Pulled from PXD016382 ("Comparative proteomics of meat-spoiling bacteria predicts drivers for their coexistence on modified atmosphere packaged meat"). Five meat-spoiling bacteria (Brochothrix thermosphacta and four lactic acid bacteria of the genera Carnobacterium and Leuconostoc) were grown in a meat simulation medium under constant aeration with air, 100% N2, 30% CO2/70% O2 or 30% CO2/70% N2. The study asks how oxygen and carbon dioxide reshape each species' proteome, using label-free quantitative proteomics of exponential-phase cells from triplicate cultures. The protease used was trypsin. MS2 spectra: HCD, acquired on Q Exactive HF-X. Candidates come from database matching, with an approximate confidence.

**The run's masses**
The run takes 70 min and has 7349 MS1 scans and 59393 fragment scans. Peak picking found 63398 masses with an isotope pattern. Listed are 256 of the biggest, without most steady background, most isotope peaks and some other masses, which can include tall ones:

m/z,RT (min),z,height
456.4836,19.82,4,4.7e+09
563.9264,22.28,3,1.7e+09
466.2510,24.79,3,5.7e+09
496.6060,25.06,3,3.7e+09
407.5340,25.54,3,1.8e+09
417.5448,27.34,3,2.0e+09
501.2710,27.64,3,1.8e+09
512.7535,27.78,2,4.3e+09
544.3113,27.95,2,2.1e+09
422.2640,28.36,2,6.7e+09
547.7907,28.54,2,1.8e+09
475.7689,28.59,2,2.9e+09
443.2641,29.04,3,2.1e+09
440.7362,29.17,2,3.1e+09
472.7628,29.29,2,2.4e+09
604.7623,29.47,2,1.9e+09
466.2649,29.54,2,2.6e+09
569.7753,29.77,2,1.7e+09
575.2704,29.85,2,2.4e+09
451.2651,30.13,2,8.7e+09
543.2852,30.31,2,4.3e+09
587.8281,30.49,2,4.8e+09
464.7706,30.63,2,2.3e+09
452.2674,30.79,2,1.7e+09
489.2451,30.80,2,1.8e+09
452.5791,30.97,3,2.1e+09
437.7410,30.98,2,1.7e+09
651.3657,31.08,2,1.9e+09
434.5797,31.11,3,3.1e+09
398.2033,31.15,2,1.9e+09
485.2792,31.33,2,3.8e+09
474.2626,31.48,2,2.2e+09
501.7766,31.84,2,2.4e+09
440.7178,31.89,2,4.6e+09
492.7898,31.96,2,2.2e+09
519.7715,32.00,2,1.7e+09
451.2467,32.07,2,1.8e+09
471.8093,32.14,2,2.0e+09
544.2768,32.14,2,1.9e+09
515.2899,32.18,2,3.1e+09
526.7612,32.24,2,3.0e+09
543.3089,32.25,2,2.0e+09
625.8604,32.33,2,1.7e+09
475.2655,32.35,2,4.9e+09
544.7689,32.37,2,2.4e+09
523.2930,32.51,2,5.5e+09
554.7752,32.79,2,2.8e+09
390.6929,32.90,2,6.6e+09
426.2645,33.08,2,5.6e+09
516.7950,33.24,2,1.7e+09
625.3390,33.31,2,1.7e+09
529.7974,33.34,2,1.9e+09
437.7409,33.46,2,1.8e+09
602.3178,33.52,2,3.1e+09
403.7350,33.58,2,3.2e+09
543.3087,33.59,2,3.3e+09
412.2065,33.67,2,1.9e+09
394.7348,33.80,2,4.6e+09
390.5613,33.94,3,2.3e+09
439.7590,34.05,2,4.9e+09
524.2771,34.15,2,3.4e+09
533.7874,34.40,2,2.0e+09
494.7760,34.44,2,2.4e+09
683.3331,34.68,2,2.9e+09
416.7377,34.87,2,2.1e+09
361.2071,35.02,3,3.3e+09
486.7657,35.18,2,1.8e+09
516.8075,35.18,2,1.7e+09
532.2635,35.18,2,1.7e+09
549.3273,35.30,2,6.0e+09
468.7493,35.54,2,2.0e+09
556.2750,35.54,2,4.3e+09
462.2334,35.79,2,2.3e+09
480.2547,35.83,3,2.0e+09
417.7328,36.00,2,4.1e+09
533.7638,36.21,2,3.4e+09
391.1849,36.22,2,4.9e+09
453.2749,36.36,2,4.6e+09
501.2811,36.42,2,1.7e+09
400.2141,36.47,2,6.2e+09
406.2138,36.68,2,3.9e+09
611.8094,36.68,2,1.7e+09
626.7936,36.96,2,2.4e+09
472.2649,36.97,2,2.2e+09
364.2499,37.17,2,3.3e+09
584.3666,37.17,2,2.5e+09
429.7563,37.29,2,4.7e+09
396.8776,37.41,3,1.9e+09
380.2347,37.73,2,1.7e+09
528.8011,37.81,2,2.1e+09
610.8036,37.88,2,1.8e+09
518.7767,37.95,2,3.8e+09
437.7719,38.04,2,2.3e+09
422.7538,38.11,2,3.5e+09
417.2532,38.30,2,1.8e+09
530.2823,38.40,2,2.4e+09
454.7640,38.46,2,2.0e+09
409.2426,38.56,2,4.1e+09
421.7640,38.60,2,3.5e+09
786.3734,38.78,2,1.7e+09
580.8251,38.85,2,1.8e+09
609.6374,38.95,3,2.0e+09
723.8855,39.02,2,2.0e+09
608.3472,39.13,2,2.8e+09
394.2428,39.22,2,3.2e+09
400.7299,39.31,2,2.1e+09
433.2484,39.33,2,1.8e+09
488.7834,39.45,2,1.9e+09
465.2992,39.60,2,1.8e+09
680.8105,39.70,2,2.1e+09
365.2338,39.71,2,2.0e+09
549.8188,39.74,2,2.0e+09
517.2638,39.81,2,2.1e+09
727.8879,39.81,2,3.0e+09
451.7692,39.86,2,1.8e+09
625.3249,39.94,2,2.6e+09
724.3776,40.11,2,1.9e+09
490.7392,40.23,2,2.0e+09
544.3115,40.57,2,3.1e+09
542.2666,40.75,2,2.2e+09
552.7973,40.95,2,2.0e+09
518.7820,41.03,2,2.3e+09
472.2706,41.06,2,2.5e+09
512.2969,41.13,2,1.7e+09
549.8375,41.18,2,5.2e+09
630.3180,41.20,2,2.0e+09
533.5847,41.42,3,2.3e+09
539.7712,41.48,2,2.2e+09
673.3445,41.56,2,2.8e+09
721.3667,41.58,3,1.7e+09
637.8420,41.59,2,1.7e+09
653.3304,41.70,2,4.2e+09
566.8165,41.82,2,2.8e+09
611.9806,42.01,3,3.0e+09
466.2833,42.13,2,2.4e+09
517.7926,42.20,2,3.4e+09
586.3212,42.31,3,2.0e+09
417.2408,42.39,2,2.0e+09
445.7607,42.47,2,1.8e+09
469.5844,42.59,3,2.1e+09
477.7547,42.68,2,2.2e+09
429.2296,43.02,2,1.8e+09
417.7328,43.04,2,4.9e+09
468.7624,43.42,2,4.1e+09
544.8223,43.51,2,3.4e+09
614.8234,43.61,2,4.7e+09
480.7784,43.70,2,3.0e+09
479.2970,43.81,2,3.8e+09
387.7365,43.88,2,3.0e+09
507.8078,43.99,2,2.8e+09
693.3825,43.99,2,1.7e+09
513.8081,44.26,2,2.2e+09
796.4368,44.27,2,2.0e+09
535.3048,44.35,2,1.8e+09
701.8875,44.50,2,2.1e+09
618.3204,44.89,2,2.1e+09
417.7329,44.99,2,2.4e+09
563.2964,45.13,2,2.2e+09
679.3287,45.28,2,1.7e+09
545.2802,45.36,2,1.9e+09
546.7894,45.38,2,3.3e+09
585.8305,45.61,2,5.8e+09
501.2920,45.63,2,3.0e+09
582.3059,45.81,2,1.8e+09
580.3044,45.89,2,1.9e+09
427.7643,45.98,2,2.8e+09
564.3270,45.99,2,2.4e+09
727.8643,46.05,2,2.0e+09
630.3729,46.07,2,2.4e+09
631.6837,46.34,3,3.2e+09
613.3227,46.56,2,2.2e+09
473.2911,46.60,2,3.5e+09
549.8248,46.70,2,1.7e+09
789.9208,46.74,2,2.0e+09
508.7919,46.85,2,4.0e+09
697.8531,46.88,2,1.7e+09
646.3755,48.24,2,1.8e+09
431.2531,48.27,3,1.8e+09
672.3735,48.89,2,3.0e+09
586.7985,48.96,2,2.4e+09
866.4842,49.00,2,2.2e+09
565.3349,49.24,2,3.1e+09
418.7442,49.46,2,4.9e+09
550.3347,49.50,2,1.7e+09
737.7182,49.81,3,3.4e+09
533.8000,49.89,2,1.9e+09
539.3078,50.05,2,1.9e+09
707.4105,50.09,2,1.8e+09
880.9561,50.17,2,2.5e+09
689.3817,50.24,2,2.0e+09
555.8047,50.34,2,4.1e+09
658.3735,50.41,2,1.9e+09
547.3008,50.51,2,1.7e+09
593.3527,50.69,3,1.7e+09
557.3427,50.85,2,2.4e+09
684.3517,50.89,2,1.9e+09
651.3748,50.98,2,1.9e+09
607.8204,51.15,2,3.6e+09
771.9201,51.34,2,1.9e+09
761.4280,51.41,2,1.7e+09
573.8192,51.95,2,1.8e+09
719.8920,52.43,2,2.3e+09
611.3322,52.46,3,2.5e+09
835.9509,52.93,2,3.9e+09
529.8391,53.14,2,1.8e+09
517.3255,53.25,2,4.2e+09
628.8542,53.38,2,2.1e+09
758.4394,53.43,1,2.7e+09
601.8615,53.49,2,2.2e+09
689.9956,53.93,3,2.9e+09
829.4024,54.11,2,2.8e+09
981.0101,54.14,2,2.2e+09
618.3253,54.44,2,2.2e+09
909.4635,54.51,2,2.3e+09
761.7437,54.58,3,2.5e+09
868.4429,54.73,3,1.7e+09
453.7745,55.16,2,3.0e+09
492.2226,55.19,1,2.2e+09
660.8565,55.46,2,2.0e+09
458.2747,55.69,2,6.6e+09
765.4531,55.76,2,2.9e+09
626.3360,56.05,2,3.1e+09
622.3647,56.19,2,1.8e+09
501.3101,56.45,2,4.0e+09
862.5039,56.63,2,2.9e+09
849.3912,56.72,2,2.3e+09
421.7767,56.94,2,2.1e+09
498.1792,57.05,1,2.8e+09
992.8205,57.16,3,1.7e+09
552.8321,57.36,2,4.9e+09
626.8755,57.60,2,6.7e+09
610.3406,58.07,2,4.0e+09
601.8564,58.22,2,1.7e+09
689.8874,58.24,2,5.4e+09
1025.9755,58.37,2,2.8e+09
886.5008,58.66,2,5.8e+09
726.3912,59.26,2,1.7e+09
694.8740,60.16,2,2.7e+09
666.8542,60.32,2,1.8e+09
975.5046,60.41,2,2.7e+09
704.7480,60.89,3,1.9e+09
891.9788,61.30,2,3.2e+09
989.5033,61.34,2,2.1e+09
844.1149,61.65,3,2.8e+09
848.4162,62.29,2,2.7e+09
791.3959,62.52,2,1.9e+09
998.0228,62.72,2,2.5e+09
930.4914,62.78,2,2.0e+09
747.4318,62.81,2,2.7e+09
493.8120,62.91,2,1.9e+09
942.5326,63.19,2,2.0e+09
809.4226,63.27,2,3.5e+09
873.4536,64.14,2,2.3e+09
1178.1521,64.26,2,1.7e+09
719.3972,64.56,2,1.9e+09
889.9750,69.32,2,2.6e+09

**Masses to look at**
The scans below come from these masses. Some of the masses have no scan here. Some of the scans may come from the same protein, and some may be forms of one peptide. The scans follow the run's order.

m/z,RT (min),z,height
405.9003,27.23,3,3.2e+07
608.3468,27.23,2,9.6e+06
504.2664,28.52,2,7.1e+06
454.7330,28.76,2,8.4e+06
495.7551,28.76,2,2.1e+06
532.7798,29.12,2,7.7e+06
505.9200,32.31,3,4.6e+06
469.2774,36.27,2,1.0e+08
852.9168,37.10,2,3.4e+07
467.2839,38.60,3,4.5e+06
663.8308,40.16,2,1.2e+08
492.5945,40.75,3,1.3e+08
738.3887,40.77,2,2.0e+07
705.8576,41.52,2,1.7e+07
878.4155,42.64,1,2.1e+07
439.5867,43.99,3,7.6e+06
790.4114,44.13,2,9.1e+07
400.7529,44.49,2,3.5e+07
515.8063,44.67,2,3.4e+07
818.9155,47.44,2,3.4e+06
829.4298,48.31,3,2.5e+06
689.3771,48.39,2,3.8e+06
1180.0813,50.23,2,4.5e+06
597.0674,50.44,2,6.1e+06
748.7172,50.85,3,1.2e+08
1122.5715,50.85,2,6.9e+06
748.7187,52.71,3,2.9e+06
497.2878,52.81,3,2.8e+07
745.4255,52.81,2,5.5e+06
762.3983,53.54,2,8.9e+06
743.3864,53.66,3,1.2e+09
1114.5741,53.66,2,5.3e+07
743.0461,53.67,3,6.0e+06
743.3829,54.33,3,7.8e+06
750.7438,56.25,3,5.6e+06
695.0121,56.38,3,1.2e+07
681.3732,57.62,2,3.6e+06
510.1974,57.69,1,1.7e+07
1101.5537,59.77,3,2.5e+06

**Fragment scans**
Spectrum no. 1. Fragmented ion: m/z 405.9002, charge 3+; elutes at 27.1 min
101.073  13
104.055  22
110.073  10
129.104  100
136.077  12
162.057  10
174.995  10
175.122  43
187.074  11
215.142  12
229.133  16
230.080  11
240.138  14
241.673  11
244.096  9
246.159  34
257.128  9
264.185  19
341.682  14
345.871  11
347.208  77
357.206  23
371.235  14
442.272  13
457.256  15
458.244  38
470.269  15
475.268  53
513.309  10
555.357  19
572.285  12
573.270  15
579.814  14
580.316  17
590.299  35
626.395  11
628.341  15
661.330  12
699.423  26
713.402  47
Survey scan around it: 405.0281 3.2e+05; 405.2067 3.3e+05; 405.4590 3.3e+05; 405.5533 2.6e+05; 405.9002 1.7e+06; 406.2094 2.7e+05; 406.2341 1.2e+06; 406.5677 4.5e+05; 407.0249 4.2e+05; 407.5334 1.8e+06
Fragment matches:
y1 +R	175.122
y2 +A	246.159
y3 +T	347.208
y4 +Q	475.268
y5 +D	590.299
y6 +A	661.330
b3 +IKE	371.235
b5 +LA	555.357
b6 +A	626.395
y2-NH3	229.133
y4-H2O	457.256
y4-NH3	458.244
y5-H2O	572.285
y5-NH3	573.270
int. AD	187.074
int. DQ	244.096
int. KELA	442.272
Q immonium	101.073
Peptide call: IKELAADQTAR
Match confidence: high

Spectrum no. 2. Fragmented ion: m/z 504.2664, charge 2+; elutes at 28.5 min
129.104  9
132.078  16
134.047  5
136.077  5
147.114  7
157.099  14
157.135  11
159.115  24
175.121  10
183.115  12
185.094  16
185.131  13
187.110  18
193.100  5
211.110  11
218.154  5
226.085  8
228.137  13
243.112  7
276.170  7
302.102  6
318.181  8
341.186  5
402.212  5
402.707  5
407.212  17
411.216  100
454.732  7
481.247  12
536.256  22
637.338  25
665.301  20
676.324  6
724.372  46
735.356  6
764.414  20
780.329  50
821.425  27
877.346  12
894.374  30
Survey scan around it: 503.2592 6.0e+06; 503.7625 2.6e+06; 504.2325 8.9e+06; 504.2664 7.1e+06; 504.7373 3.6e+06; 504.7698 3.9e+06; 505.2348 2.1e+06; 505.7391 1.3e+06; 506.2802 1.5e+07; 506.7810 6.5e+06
Fragment matches:
y1 +K	147.114
y3 +NG	318.181
y4 +Y	481.247
y6 +GV	637.338
y7 +S	724.372
y8 +P	821.425
y8^2	411.216
y9^2 +S	454.732
b2 +VS	187.110
y1-H2O	129.104
y8-H2O^2	402.212
y8-NH3^2	402.707
a2	159.115
int. GV	157.099
int. SP	185.094
int. PSGV	341.186
Y immonium	136.077
Peptide call: VSPSGVYNGK
Match confidence: very high

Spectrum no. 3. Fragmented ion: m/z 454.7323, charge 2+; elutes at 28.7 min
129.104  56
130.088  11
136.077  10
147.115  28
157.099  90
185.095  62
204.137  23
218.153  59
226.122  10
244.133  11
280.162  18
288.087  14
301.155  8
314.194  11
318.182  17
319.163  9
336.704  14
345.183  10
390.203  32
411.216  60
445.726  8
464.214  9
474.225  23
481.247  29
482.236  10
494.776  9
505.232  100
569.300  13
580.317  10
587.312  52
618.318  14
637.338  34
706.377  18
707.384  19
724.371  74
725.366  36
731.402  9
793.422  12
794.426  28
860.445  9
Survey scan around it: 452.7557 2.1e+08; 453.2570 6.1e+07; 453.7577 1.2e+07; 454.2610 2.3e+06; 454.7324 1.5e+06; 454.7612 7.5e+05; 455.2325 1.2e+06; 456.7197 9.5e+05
Relative to scan 2, this peptide measures about 99.07 Da lighter. The peaks in common include scan 2's y1, y3, y4, y6, y7 and y8^2.
Fragment matches:
y1 +K	147.115
y2 +G	204.137
y3 +N	318.182
y4 +Y	481.247
y5 +V	580.317
y6 +G	637.338
y7 +S	724.371
y8^2 +P	411.216
b2 +SP	185.095
y1-H2O	129.104
y1-NH3	130.088
y3-NH3	301.155
a2	157.099
a3	244.133
prec-H2O^2	445.726
Y immonium	136.077
Peptide call: SPSGVYNGK
Match confidence: very high

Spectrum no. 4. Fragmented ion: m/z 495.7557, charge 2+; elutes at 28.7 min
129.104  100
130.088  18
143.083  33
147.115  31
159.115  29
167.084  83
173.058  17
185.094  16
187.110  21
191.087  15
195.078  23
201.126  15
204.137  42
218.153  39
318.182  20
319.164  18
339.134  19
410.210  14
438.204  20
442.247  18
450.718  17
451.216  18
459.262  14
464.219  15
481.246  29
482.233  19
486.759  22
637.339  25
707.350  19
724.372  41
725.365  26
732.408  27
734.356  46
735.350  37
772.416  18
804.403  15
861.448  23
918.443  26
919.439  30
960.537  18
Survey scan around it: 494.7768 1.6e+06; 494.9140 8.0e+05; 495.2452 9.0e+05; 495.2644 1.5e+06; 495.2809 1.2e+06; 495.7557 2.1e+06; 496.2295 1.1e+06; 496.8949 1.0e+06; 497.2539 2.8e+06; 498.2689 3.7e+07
Fragment matches: none made
Peptide call: not identified

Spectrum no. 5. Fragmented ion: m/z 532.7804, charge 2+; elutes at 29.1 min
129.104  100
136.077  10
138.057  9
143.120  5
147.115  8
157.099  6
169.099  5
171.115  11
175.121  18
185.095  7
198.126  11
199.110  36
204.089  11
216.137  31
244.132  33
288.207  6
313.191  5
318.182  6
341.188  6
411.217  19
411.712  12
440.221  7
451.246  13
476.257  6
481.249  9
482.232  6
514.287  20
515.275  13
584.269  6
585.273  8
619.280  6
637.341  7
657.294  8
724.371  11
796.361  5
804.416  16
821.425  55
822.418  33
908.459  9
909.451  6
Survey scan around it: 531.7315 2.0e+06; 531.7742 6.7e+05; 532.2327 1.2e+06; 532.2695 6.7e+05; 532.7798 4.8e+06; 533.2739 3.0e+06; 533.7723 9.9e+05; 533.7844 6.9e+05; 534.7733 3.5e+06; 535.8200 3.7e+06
Compared with scan 2, the neutral mass is about 57.03 Da heavier. The peaks in common include scan 2's y1, y3, y4, y6, y7, y8 and y8^2. Shifted by that mass: scan 2's b2 to 244.132.
Fragment matches:
y1 +K	147.115
y3 +NG	318.182
y4 +Y	481.249
y6 +GV	637.341
y7 +S	724.371
y8 +P	821.425
y8^2	411.217
y9 +S	908.459
b1 +[Carbamidomethyl]-V	157.099
b2 +S	244.132
b3 +P	341.188
a1	129.104
a2	216.137
a3	313.191
int. SP	185.095
Y immonium	136.077
Peptide call: [Carbamidomethyl]-VSPSGVYNGK
Match confidence: high

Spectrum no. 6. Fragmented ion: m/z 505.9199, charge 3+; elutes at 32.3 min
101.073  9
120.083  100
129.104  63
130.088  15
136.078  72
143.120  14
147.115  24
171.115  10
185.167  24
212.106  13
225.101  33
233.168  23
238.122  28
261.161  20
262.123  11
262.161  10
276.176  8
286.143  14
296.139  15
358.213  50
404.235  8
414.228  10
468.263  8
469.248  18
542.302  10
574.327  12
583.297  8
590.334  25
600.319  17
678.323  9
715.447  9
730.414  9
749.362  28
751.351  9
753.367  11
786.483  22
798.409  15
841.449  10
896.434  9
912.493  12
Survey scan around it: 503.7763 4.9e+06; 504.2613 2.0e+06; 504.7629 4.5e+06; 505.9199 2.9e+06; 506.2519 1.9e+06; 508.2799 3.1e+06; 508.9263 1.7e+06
Fragment matches:
y1 +K	147.115
y2 +N	261.161
y3 +P	358.213
y5 +NQ	600.319
b2 +FK	276.176
b3 +Q	404.235
b6 +FSD	753.367
y1-H2O	129.104
y1-NH3	130.088
y4-H2O	468.263
y4-NH3	469.248
y5-NH3	583.297
Q immonium	101.073
F immonium	120.083
Y immonium	136.078
Peptide call: FKQFSDYNQPNK
Match confidence: very high

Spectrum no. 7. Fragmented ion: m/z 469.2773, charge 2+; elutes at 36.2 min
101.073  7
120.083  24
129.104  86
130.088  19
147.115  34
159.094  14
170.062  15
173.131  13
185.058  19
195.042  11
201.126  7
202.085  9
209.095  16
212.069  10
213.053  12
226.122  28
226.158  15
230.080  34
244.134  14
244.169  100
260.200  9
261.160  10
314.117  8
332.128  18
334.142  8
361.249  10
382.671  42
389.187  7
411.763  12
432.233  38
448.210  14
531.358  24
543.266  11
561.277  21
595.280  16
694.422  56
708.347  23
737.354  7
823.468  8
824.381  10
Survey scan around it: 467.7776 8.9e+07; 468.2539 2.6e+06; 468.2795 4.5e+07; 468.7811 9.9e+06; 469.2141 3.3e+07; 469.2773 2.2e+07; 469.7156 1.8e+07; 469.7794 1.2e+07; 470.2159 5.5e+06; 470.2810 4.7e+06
Fragment matches:
y1 +K	147.115
y2 +L	260.200
y3 +T	361.249
y5 +GI	531.358
y6 +Y	694.422
y7^2 +K	411.763
b2 +DK	244.134
y1-H2O	129.104
y1-NH3	130.088
b2-H2O	226.122
b3-H2O	389.187
Peptide call: DKYGITLK
Match confidence: very high

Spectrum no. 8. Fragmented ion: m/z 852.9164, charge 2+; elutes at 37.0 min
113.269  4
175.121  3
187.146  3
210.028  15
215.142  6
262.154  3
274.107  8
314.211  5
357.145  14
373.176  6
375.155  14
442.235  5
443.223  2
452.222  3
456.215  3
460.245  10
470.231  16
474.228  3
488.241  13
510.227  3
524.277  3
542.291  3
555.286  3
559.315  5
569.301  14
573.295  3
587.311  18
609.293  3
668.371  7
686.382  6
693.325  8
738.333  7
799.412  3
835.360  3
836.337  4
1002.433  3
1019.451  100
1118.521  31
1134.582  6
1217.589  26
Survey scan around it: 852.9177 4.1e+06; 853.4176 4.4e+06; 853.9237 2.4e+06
Fragment matches:
y1 +R	175.121
y2 +S	262.154
y6	693.325
y9 +PND	1019.451
y9^2	510.227
y10 +V	1118.521
y11 +V	1217.589
y11^2	609.293
b3 +TGD	274.107
b4 +T	375.155
b5 +I	488.241
b6 +V	587.311
b7 +V	686.382
y9-NH3	1002.433
b4-H2O	357.145
b5-H2O	470.231
b6-H2O	569.301
b7-H2O	668.371
a5	460.245
a6	559.315
int. TI-CO	187.146
int. TI	215.142
int. TIV	314.211
Peptide call: TGDTIVVPNDTSNESR
Match confidence: very high

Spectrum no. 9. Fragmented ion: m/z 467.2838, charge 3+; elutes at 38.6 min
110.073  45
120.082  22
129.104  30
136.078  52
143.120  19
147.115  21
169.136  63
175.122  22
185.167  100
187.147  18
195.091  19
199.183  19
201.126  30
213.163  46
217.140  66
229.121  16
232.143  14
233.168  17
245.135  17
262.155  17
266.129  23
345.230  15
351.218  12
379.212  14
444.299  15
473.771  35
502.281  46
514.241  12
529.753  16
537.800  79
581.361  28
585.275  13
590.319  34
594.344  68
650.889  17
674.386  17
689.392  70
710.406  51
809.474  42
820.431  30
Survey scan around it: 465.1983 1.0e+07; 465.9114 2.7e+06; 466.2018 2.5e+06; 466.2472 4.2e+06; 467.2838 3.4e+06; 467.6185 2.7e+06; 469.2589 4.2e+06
Fragment matches:
y1 +R	175.122
y2 +G	232.143
y3 +I	345.230
y4 +V	444.299
y5 +H	581.361
y6 +E	710.406
y7 +V	809.474
y8^2 +H	473.771
y9^2 +G	502.281
y10^2 +A	537.800
y11^2 +I	594.344
y12^2 +L	650.889
b2 +VL	213.163
a2	185.167
int. GH	195.091
int. VE-CO	201.126
int. VE	229.121
int. AGH	266.129
int. IAGH	379.212
H immonium	110.073
Peptide call: VLIAGHVEHVIGR
Match confidence: very high

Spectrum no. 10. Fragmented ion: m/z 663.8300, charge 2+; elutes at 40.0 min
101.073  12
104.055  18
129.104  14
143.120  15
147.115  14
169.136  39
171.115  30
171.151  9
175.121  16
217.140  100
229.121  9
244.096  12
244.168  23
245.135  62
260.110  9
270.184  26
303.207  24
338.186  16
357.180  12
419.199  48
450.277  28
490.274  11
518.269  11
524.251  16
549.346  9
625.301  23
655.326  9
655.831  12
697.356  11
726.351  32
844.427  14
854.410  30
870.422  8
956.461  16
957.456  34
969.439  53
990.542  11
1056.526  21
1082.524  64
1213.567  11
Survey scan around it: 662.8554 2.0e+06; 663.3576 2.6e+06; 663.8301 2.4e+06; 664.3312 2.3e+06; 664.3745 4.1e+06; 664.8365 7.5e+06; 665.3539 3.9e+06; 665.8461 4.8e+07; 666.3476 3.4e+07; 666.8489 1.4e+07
Fragment matches:
y1 +R	175.121
y2 +Y	338.186
y4 +GE	524.251
y5 +T	625.301
y6 +T	726.351
y7 +Q	854.410
y8 +D	969.439
y9 +L	1082.524
y10 +M	1213.567
b2 +IM	245.135
y7-NH3^2	419.199
a2	217.140
int. LD	229.121
int. DQ	244.096
int. LDQ	357.180
Q immonium	101.073
M immonium	104.055
Peptide call: IMLDQTTGEYR
Match confidence: very high

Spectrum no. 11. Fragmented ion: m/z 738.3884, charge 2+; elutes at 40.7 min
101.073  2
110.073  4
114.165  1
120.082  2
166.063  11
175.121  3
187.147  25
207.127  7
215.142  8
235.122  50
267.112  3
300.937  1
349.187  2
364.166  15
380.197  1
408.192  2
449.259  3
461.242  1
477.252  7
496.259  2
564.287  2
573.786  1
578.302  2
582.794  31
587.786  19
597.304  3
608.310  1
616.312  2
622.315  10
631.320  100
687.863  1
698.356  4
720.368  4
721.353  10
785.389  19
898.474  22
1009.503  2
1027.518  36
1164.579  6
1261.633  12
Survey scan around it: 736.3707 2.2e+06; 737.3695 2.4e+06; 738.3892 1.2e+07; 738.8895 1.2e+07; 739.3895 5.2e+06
Fragment matches:
y1 +R	175.121
y3 +SS	349.187
y4 +F	496.259
y5 +T	597.304
y6 +T	698.356
y7 +S	785.389
y8 +I	898.474
y9 +E	1027.518
y10 +H	1164.579
y10^2	582.794
y11 +P	1261.633
y11^2	631.320
y12^2 +I	687.863
b2 +TI	215.142
b4 +PH	449.259
b5 +E	578.302
y9-H2O	1009.503
y10-H2O^2	573.786
y11-H2O^2	622.315
a2	187.147
int. PH-CO	207.127
int. PH	235.122
int. HE	267.112
int. PHE	364.166
int. HEI	380.197
int. IPHE	477.252
int. PHEIS	564.287
H immonium	110.073
F immonium	120.082
Peptide call: TIPHEISTTFSSR
Match confidence: very high

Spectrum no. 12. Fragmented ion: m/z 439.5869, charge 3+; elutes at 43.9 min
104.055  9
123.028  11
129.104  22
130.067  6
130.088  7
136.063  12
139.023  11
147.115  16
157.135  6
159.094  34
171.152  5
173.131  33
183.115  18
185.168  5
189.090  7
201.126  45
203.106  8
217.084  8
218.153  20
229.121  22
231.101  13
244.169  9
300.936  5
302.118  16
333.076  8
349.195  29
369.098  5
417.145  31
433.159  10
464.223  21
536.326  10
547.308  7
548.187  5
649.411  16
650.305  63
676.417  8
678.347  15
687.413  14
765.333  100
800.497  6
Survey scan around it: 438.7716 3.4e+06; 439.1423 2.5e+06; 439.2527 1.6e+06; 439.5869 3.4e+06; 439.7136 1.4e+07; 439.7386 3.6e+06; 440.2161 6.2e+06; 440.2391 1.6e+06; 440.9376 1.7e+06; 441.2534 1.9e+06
Fragment matches:
y1 +K	147.115
y2 +P	244.169
y6	687.413
y7 +L	800.497
b2 +IS	201.126
y1-H2O	129.104
y1-NH3	130.088
b2-H2O	183.115
a2	173.131
W immonium	159.094
Peptide call: ISEWLTDVKPK as its M+1 isotope
Match confidence: very high

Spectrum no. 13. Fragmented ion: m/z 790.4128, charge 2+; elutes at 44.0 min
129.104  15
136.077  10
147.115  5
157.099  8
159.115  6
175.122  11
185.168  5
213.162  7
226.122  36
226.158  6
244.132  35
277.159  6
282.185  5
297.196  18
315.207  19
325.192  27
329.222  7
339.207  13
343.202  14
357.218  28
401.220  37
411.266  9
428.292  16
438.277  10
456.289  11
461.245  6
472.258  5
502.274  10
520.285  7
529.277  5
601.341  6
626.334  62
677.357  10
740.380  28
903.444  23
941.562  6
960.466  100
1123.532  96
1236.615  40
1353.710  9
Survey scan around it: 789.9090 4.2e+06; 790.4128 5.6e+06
Fragment matches:
y1 +R	175.122
y3 +PE	401.220
y4 +A	472.258
y5 +G	529.277
y6 +P	626.334
y7 +N	740.380
y8 +Y	903.444
y9 +G	960.466
y10 +Y	1123.532
y11 +L	1236.615
b2 +VG	157.099
b3 +S	244.132
b4 +V	343.202
b5 +L	456.289
b3-H2O	226.122
b4-H2O	325.192
b5-H2O	438.277
b6-H2O	601.341
a2	129.104
a4	315.207
a5	428.292
int. VL-CO	185.168
int. VL	213.162
int. LY	277.159
int. GSVL	357.218
Y immonium	136.077
Peptide call: VGSVLYGYNPGAPER as its M+1 isotope
Match confidence: very high

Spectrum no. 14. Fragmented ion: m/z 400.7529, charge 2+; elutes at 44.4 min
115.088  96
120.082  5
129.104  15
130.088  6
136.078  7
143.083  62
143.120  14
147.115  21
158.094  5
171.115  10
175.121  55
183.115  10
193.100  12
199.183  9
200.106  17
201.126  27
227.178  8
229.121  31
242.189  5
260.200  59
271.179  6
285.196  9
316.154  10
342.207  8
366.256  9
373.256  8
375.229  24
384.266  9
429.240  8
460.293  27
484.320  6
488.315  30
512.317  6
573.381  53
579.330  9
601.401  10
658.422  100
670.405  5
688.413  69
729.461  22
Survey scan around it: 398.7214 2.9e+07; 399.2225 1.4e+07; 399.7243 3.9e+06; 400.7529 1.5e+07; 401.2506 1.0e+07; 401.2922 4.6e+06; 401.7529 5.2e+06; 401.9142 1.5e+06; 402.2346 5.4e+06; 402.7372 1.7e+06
Fragment matches:
y1 +K	147.115
y2 +L	260.200
y3 +D	375.229
y4 +I	488.315
y5 +L	601.401
y6 +G	658.422
y7 +A	729.461
b2 +AA	143.083
b3 +G	200.106
y1-H2O	129.104
y1-NH3	130.088
y2-H2O	242.189
a2	115.088
int. GL-CO	143.120
int. GL	171.115
int. LI-CO	199.183
int. ID-CO	201.126
int. LI	227.178
int. ID	229.121
int. LID	342.207
Peptide call: AAGLIDLK
Match confidence: very high

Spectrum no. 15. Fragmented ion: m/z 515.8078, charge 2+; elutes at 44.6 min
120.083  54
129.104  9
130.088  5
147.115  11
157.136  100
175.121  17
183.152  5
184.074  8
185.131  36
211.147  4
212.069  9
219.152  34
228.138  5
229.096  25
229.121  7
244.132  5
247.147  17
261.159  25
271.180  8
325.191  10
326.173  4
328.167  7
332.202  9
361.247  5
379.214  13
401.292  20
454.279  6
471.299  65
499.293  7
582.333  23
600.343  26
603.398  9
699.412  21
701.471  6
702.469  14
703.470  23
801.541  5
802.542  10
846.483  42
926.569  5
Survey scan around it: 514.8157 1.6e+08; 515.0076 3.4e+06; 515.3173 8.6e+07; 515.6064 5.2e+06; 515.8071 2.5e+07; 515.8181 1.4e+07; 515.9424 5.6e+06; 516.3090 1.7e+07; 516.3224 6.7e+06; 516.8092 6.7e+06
Fragment matches:
y1 +K	147.115
y2 +N	261.159
y4 +PI	471.299
y5 +E	600.343
y6 +V	699.412
y7 +F	846.483
b2 +AI	185.131
b3 +F	332.202
y1-H2O	129.104
y1-NH3	130.088
y2-NH3	244.132
y5-H2O	582.333
a2	157.136
int. PI-CO	183.152
int. PI	211.147
int. FV-CO	219.152
int. IN	228.138
int. VE	229.121
int. FV	247.147
int. PIN	325.191
int. VEP	326.173
F immonium	120.083
Peptide call: AIFVEPINK
Match confidence: very high

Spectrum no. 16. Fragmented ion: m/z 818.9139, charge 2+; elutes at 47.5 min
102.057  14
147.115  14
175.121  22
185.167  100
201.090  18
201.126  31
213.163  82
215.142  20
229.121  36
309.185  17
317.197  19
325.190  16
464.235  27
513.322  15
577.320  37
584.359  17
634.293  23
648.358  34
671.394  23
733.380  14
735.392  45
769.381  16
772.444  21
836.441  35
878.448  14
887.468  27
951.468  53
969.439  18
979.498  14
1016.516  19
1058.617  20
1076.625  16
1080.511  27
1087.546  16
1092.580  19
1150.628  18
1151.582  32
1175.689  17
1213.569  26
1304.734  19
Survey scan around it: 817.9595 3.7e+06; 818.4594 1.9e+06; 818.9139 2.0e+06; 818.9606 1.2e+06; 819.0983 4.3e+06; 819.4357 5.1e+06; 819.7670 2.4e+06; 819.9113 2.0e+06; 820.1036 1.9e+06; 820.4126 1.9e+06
Fragment matches:
y1 +R	175.121
y8	969.439
y10 +ML	1213.569
y13^2 +PNI	769.381
E immonium	102.057
Peptide call: VPNIMLDQTTGEYR
Match confidence: low

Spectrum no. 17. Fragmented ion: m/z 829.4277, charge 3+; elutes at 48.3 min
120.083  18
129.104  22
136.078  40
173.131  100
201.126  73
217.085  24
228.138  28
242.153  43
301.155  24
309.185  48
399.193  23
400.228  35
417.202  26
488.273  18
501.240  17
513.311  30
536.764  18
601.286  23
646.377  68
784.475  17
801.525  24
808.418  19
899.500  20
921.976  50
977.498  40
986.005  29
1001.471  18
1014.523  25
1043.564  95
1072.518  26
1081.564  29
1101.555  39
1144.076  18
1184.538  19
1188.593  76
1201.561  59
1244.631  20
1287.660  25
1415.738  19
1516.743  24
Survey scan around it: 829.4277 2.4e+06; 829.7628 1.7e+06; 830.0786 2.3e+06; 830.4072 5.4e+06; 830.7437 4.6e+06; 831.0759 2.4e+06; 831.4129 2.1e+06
Fragment matches:
y10	1081.564
y11 +Y	1244.631
y14 +NGT	1516.743
y15^2 +V	808.418
y18^2 +GAV	921.976
y19^2 +Q	986.005
b2 +SL	201.126
b4 +TD	417.202
y1-H2O	129.104
y19-NH3^2	977.498
b4-H2O	399.193
a2	173.131
int. GAV	228.138
int. AGL	242.153
Y immonium	136.078
Peptide call: SLTDVQGAVVNGTYADTAGLDYKK
Match confidence: high

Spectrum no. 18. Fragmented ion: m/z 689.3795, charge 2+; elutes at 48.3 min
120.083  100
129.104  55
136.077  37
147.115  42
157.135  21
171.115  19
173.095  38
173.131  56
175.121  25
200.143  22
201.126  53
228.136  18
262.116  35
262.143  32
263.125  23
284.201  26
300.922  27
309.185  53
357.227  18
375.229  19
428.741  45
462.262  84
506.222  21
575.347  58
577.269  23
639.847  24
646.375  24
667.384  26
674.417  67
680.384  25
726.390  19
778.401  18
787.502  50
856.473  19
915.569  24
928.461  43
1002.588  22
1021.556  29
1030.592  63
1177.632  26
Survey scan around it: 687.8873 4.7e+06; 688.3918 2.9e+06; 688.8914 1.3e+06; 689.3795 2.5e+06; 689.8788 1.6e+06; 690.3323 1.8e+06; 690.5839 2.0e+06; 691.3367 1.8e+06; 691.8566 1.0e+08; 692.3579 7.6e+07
Fragment matches:
y1 +K	147.115
y2 +D	262.143
y3 +L	375.229
y4 +S	462.262
y5 +I	575.347
y6 +V	674.417
y7 +I	787.502
y8 +Q	915.569
y9 +D	1030.592
y10 +M[Oxidation]	1177.632
y11^2 +T	639.847
b2 +VT	201.126
y1-H2O	129.104
a2	173.131
Peptide call: VTM[Oxidation]DQIVISLDK
Match confidence: very high

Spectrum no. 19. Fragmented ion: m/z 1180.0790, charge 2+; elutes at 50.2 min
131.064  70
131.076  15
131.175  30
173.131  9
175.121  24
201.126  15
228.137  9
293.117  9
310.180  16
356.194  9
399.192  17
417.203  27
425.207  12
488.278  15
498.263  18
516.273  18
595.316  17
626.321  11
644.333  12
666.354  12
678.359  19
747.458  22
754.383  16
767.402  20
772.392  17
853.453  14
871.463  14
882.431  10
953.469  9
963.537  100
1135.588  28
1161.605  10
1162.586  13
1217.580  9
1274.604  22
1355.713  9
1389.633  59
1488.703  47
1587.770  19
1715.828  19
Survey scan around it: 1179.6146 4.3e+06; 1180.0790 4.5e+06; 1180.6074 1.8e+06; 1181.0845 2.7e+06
Relative to scan 17, the neutral mass is about 127.12 Da lighter. Shared peaks include scan 17's b2 and b4. Moved by the same mass: scan 17's y14 to 1389.633 (y13 here).
Fragment matches:
y2 +YK	310.180
y3 +D	425.207
y5 +GL	595.316
y6 +A	666.354
y7 +T	767.402
y8 +D	882.431
y9 +A	953.469
y11 +TY	1217.580
y12 +G	1274.604
y13 +N[Deamidated]	1389.633
y14 +V	1488.703
y15 +V	1587.770
y17 +GA	1715.828
b2 +SL	201.126
b4 +TD	417.203
b5 +V	516.273
b6 +Q	644.333
b8 +GA	772.392
b9 +V	871.463
b4-H2O	399.192
b5-H2O	498.263
b6-H2O	626.321
b8-H2O	754.383
b9-H2O	853.453
a2	173.131
a5	488.278
int. VQ	228.137
int. VQGA	356.194
Peptide call: SLTDVQGAVVN[Deamidated]GTYADTAGLDYK
Match confidence: very high

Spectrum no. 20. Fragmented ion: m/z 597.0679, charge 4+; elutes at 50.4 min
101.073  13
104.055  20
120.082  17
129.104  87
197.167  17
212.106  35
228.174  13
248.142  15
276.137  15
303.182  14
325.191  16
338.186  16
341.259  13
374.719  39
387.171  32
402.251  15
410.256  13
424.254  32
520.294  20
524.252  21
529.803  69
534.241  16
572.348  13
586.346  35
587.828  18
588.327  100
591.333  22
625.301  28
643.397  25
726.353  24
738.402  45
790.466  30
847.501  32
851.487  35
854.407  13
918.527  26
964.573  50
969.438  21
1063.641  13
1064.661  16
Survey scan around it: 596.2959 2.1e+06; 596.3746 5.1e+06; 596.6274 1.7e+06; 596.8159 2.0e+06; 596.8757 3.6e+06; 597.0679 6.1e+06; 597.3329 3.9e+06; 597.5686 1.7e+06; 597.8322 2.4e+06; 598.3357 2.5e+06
Fragment matches:
y2 +YR	338.186
y4 +GE	524.252
y5 +T	625.301
y6 +T	726.353
y7 +Q	854.407
y8 +D	969.438
b7^2	374.719
b8 +V	847.501
b8^2	424.254
b10^2 +PN	529.803
b11^2 +I	586.346
int. PNI	325.191
Q immonium	101.073
M immonium	104.055
Peptide call: RGHIGLNVPNIMLDQTTGEYR as its M+1 isotope
Match confidence: very high

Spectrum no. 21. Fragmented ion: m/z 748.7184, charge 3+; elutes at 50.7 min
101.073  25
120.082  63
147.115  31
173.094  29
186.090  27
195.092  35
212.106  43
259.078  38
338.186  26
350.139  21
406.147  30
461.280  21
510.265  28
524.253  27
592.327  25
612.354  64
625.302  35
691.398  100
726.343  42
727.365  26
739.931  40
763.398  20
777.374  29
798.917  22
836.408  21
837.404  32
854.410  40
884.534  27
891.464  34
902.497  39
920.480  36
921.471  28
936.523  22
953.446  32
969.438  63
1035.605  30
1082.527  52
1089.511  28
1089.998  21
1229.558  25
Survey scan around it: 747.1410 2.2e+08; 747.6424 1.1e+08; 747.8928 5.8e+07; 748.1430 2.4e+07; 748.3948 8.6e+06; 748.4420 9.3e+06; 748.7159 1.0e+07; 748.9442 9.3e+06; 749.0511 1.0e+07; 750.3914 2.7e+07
Compared with scan 10, the neutral mass is about 917.49 Da heavier. Shared peaks include that scan's y2, y4, y5, y6, y7, y8 and y9.
Fragment matches:
y2 +YR	338.186
y4 +GE	524.253
y5 +T	625.302
y6 +T	726.343
y7 +Q	854.410
y8 +D	969.438
y9 +L	1082.527
y10 +M[Oxidation]	1229.558
y13^2 +PNI	777.374
b2 +GH	195.092
b6	592.327
b7 +V	691.398
b9 +PN	902.497
y7-H2O	836.408
int. GEY	350.139
Q immonium	101.073
Peptide call: GHIGLNVPNIM[Oxidation]LDQTTGEYR
Match confidence: very high
Looks chimeric with: RNDLIPNLVNTVK, charge 2, m/z 748.44; its peaks: y1 147.115, y4 461.280, b5 612.354, y8 884.534, b9 1035.605

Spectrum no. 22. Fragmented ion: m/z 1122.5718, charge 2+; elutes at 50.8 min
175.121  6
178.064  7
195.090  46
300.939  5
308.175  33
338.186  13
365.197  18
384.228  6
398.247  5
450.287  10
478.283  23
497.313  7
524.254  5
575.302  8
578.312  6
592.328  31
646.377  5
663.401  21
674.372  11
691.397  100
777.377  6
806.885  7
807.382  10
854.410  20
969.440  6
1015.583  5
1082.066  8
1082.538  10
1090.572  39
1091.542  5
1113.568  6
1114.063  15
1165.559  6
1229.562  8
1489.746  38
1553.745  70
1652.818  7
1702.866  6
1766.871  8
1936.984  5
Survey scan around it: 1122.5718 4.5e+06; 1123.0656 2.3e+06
Same neutral mass as scan 21, in a different charge state and at about the same time. Shared peaks include scan 21's b6, b7, y2, y4, y7, y8, y10 and y13^2.
Fragment matches:
y1 +R	175.121
y2 +Y	338.186
y4 +GE	524.254
y7 +QTT	854.410
y8 +D	969.440
y10 +M[Oxidation]L	1229.562
y13 +PNI	1553.745
y13^2	777.377
y14 +V	1652.818
y15 +N	1766.871
b2 +GH	195.090
b3 +I	308.175
b4 +G	365.197
b5 +L	478.283
b6 +N	592.328
b7 +V	691.397
b10 +PNI	1015.583
y10-CH4SO	1165.559
y13-CH4SO	1489.746
b6-NH3	575.302
b7-NH3	674.372
b16-H2O	1702.866
a5	450.287
a7	663.401
prec-CH4SO^2	1090.572
prec-H2O^2	1113.568
prec-NH3^2	1114.063
int. GLNV	384.228
int. IGLN	398.247
Peptide call: GHIGLNVPNIM[Oxidation]LDQTTGEYR
Match confidence: very high

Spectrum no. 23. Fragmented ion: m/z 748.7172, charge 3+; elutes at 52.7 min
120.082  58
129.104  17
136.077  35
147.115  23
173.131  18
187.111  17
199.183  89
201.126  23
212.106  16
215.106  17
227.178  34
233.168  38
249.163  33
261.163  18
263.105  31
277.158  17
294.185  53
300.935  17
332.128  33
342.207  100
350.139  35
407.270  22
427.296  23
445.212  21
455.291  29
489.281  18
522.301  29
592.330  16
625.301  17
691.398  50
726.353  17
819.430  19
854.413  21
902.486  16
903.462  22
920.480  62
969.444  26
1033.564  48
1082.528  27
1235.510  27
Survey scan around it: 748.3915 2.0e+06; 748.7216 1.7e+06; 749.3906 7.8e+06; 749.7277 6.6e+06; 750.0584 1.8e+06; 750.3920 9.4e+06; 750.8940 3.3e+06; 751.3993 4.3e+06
Same neutral mass as scan 22, at another charge, but 2 min later. The peaks in common include that scan's b6, b7, y7 and y8.
Fragment matches:
y5	625.301
y6 +T	726.353
y7 +Q	854.413
y8 +D	969.444
y9 +L	1082.528
b6	592.330
b7 +V	691.398
Y immonium	136.077
Peptide call: GHIGLNVPNIM[Oxidation]LDQTTGEYR
Match confidence: high

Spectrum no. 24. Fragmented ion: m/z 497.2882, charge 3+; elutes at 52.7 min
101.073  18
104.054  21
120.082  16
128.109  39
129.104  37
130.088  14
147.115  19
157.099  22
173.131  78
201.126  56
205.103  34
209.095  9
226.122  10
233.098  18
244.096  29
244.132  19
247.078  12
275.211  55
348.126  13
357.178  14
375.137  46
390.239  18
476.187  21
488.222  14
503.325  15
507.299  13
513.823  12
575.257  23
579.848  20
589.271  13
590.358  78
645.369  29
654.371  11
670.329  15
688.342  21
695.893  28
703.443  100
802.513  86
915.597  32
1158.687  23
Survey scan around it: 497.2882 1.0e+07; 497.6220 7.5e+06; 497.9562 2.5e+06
Relative to scan 18, this peptide measures about 112.10 Da heavier. Shared peaks include scan 18's b2 and y1. Moved by the same mass, divided by the ion's charge: that scan's y11^2 to 695.893 (y12^2 here).
Fragment matches:
y1 +K	147.115
y2 +K	275.211
y3 +D	390.239
y4 +L	503.325
y5 +S	590.358
y6 +I	703.443
y7 +V	802.513
y8 +I	915.597
y10 +DQ	1158.687
y10^2	579.848
y11^2 +M	645.369
y12^2 +T	695.893
b2 +VT	201.126
b5 +MDQ	575.257
b6 +I	688.342
y1-H2O	129.104
y1-NH3	130.088
y9-NH3^2	513.823
b6-H2O	670.329
a2	173.131
int. TM-CO	205.103
int. TM	233.098
int. DQ	244.096
int. DK	244.132
int. MD	247.078
int. TMD	348.126
int. DQI	357.178
int. MDQ	375.137
int. TMDQ	476.187
int. MDQI	488.222
Q immonium	101.073
M immonium	104.054
Peptide call: VTMDQIVISLDKK
Match confidence: very high

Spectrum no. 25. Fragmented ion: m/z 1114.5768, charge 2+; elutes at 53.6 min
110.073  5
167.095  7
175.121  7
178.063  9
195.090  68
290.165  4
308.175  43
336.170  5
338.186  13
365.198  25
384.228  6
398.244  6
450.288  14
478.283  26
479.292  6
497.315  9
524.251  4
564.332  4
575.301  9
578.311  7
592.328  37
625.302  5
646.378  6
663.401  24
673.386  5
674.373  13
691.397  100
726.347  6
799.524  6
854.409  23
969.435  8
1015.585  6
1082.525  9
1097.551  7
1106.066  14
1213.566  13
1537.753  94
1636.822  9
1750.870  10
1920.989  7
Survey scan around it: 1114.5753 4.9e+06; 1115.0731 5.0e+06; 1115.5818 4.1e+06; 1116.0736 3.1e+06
Against scan 22, this peptide measures about 15.99 Da lighter. Recurring here: scan 22's b6, b7, b10, y1, y2, y4, y7 and y8. Moved by the same mass: that scan's y10 to 1213.566, y13 to 1537.753, y14 to 1636.822, y15 to 1750.870.
Fragment matches:
y1 +R	175.121
y2 +Y	338.186
y4 +GE	524.251
y5 +T	625.302
y6 +T	726.347
y7 +Q	854.409
y8 +D	969.435
y9 +L	1082.525
y10 +M	1213.566
y13 +PNI	1537.753
y14 +V	1636.822
y15 +N	1750.870
b2 +GH	195.090
b3 +I	308.175
b4 +G	365.198
b5 +L	478.283
b6 +N	592.328
b7 +V	691.397
b10 +PNI	1015.585
b3-H2O	290.165
b6-NH3	575.301
b7-H2O	673.386
b7-NH3	674.373
a2	167.095
a5	450.288
a6	564.332
a7	663.401
prec-NH3^2	1106.066
int. GLNV	384.228
int. IGLN	398.244
H immonium	110.073
Peptide call: GHIGLNVPNIMLDQTTGEYR
Match confidence: very high

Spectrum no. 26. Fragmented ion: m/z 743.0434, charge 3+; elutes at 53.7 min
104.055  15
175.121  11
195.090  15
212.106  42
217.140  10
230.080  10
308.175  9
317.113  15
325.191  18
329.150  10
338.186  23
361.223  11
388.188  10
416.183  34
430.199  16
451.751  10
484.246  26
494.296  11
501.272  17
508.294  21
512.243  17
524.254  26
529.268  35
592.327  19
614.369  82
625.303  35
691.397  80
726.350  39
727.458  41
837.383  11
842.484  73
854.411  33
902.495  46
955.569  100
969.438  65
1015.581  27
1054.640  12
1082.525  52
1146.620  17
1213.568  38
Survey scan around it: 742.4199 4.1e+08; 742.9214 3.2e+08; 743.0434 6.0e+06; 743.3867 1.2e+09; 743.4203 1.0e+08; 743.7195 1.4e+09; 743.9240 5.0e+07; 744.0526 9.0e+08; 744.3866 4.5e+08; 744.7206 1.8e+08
Fragment matches: none made
Peptide call: unidentified

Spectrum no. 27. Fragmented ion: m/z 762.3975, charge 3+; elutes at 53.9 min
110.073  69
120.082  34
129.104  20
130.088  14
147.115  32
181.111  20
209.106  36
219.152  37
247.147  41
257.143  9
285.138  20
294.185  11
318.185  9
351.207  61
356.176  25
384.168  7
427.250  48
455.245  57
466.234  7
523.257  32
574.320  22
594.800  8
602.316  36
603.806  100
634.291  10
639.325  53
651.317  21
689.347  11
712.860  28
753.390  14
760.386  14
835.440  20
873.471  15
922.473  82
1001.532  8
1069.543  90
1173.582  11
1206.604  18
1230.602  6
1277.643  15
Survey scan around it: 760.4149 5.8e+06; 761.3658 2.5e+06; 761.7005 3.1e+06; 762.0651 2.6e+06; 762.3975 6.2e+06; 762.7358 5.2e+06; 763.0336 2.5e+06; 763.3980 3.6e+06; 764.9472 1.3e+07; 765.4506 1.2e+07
Fragment matches: none made
Peptide call: no reliable match

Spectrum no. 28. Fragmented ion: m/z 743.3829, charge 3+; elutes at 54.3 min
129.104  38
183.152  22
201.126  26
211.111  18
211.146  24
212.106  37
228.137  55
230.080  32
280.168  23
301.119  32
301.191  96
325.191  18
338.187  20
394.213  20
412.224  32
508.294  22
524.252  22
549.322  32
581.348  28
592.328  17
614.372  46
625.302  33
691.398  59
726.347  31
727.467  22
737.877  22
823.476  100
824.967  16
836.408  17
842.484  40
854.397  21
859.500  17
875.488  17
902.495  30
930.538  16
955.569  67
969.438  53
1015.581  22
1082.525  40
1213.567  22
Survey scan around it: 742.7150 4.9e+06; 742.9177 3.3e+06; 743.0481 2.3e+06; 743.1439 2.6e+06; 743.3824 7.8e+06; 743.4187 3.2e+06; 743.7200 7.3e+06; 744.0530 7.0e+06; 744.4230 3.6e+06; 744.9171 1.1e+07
The same neutral mass as scan 25, in a different charge state. Recurring here: scan 25's b10, y2, y4, y5, y6, y8, y9 and y10.
Fragment matches:
y2 +YR	338.187
y4 +GE	524.252
y5 +T	625.302
y6 +T	726.347
y8 +DQ	969.438
y9 +L	1082.525
y10 +M	1213.567
b6	592.328
b7 +V	691.398
b9 +PN	902.495
b10 +I	1015.581
b10^2	508.294
y7-H2O	836.408
int. PNI	325.191
Peptide call: GHIGLNVPNIMLDQTTGEYR
Match confidence: very high

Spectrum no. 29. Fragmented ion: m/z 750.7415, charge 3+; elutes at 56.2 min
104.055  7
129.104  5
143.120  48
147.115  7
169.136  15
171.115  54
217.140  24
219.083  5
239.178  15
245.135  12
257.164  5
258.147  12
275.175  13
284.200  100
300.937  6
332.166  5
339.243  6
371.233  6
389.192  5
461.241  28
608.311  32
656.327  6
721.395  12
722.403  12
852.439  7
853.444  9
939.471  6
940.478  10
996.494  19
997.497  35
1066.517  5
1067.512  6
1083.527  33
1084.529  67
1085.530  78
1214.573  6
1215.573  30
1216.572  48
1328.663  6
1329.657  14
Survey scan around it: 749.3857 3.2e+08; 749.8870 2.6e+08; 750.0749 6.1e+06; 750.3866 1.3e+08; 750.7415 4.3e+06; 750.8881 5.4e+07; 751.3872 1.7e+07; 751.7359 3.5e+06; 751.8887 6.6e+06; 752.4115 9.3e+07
Fragment matches: none made
Peptide call: unknown

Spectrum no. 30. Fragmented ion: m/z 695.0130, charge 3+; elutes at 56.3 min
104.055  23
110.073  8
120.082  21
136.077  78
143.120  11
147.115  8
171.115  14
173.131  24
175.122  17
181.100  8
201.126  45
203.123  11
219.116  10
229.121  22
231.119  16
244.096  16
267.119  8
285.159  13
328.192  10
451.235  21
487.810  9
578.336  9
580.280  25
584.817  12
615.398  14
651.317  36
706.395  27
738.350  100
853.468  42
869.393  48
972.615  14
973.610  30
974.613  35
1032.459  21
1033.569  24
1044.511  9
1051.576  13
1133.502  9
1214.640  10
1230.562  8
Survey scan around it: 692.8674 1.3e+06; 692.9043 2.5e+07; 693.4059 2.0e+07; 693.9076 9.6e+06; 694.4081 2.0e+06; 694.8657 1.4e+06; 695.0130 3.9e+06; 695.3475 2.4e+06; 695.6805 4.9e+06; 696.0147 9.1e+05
Fragment matches:
y1 +R	175.122
y3 +FE	451.235
y4 +E	580.280
y5 +A	651.317
y6 +S	738.350
y7 +M	869.393
y8 +Y	1032.459
y9 +T	1133.502
y10 +P	1230.562
b2 +DL	229.121
b3 +V	328.192
b5 +LH	578.336
b6 +Q	706.395
b7 +F	853.468
b9 +PT	1051.576
b10 +Y	1214.640
b9-H2O	1033.569
a2	201.126
M immonium	104.055
H immonium	110.073
F immonium	120.082
Y immonium	136.077
Peptide call: DLVLHQFPTYMSAEFER
Match confidence: very high

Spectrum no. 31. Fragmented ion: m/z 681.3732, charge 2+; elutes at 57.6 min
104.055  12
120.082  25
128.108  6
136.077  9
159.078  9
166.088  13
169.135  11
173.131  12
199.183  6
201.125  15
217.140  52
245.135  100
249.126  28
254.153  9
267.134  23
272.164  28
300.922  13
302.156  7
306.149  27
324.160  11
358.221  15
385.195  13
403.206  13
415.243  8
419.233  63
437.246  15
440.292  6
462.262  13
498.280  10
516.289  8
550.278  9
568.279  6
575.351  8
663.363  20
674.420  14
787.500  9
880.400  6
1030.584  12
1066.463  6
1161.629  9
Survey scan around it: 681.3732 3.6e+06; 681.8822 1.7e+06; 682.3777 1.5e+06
Against scan 18, the neutral mass is about 16.01 Da lighter. Recurring here: that scan's b2, y4, y5, y6, y7 and y9. Moved by the same mass: that scan's y10 to 1161.629.
Fragment matches:
y4	462.262
y5 +I	575.351
y6 +V	674.420
y7 +I	787.500
y9 +DQ	1030.584
y10 +M	1161.629
b2 +VT	201.125
a2	173.131
M immonium	104.055
Peptide call: VTMDQIVISLDK
Match confidence: high

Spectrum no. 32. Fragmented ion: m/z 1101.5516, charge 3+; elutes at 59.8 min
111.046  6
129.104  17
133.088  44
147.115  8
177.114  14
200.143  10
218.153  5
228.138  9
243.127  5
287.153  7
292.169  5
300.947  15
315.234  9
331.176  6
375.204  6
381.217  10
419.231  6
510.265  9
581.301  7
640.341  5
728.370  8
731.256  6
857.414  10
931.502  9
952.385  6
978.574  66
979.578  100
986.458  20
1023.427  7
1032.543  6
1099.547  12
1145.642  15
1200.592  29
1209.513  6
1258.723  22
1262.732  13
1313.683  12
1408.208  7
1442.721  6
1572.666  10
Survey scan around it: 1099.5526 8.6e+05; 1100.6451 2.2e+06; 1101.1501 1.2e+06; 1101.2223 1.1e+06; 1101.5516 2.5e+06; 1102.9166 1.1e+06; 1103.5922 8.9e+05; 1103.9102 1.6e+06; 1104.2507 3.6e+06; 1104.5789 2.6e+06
Fragment matches:
y1 +K	147.115
y2 +A	218.153
y3 +Y	381.217
y4 +E	510.265
y5 +A	581.301
y6 +F	728.370
y7 +E	857.414
y8 +E	986.458
y9 +L	1099.547
y10 +T	1200.592
y11 +I	1313.683
y12 +E	1442.721
b2 +KY	292.169
b8	931.502
b9 +T	1032.543
b10 +L	1145.642
b11 +I	1258.723
y1-H2O	129.104
y2-H2O	200.143
int. PVNTEV	640.341
Peptide call: KYPVNTEVTLIGQDGDEEITLEEFAEYAK as its M+1 isotope
Match confidence: moderate
Next best: KYPVNTEVTLIGQDGDEEITIEEFAEYAK as its M+1 isotope (very low)
The I/L forms fit the peaks equally well.

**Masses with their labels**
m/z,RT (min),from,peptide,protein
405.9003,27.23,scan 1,IKELAADQTAR,Lipoprotein (A0A9Q3SU76)
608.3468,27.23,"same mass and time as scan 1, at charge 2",IKELAADQTAR,Lipoprotein (A0A9Q3SU76)
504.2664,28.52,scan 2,VSPSGVYNGK,rpmF
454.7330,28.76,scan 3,SPSGVYNGK,rpmF
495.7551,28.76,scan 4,unassigned,-
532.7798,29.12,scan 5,[Carbamidomethyl]-VSPSGVYNGK,rpmF
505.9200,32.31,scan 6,FKQFSDYNQPNK,Lipoprotein (A0A9Q3SU76)
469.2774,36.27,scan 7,DKYGITLK,Lipoprotein (A0A9Q3SU76)
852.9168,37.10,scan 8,TGDTIVVPNDTSNESR,Lipoprotein (A0A9Q3SU76)
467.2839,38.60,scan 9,VLIAGHVEHVIGR,Alanine racemase (A0ABM9V1F0)
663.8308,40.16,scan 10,IMLDQTTGEYR,rpmF
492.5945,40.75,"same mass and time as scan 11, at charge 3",TIPHEISTTFSSR,Alanine racemase (A0ABM9V1F0)
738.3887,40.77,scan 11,TIPHEISTTFSSR,Alanine racemase (A0ABM9V1F0)
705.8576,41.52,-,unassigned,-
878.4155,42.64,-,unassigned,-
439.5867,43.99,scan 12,ISEWLTDVKPK as its M+1 isotope,Glycosyltransferase (A0A9Q3SXF6)
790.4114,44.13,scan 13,VGSVLYGYNPGAPER as its M+1 isotope,Alanine racemase (A0ABM9V1F0)
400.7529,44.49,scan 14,AAGLIDLK,Lipoprotein (A0A9Q3SU76)
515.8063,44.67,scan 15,AIFVEPINK,Lipoprotein (A0A9Q3SU76)
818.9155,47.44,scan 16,VPNIMLDQTTGEYR (only a guess),"rpmF, if the peptide is right"
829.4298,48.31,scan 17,SLTDVQGAVVNGTYADTAGLDYKK,Lipoprotein (A0A9Q3SU76)
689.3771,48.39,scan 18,VTM[Oxidation]DQIVISLDK,Alanine racemase (A0ABM9V1F0)
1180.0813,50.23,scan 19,SLTDVQGAVVN[Deamidated]GTYADTAGLDYK,Lipoprotein (A0A9Q3SU76)
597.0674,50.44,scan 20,RGHIGLNVPNIMLDQTTGEYR as its M+1 isotope,rpmF
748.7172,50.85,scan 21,GHIGLNVPNIM[Oxidation]LDQTTGEYR,rpmF
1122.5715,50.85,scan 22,GHIGLNVPNIM[Oxidation]LDQTTGEYR,rpmF
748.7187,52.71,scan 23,GHIGLNVPNIM[Oxidation]LDQTTGEYR,rpmF
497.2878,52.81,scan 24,VTMDQIVISLDKK,Alanine racemase (A0ABM9V1F0)
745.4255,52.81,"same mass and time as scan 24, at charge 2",VTMDQIVISLDKK,Alanine racemase (A0ABM9V1F0)
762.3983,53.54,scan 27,unassigned,-
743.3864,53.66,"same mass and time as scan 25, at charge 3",GHIGLNVPNIMLDQTTGEYR,rpmF
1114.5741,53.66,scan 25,GHIGLNVPNIMLDQTTGEYR,rpmF
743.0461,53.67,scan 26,unassigned,-
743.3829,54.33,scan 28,GHIGLNVPNIMLDQTTGEYR,rpmF
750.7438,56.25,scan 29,unassigned,-
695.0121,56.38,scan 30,DLVLHQFPTYMSAEFER,Glycosyltransferase (A0A9Q3SXF6)
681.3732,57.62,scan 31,VTMDQIVISLDK,Alanine racemase (A0ABM9V1F0)
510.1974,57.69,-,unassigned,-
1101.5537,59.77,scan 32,KYPVNTEVTLIGQDGDEEITLEEFAEYAK as its M+1 isotope (I or L uncertain),Alanine racemase (A0ABM9V1F0)

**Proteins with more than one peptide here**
- Scans 1, 6, 7, 8, 14, 15, 17 and 19: 8 peptides of Lipoprotein (C122C_1401, A0A9Q3SU76). These scans cover residues 62-81, 136-151, 158-165 and 185-228 of its 283 residues.
- Scans 2, 3, 5, 10, 20, 21, 22, 23, 25 and 28: 5 peptides of Large ribosomal subunit protein bL32 (rpmF, A0A9Q3SXM4). These scans cover residues 17-37 and 42-51 of its 57 residues. Scan 16 may belong here too.
- Scans 9, 11, 13, 18, 24, 31 and 32: 6 peptides of Alanine racemase (C122C_0538, A0ABM9V1F0). These scans cover residues 228-242 and 304-370 of its 376 residues.
- Scans 12 and 30: 2 peptides of Glycosyltransferase (C122C_0939, A0A9Q3SXF6). These scans cover residues 55-82 of its 336 residues.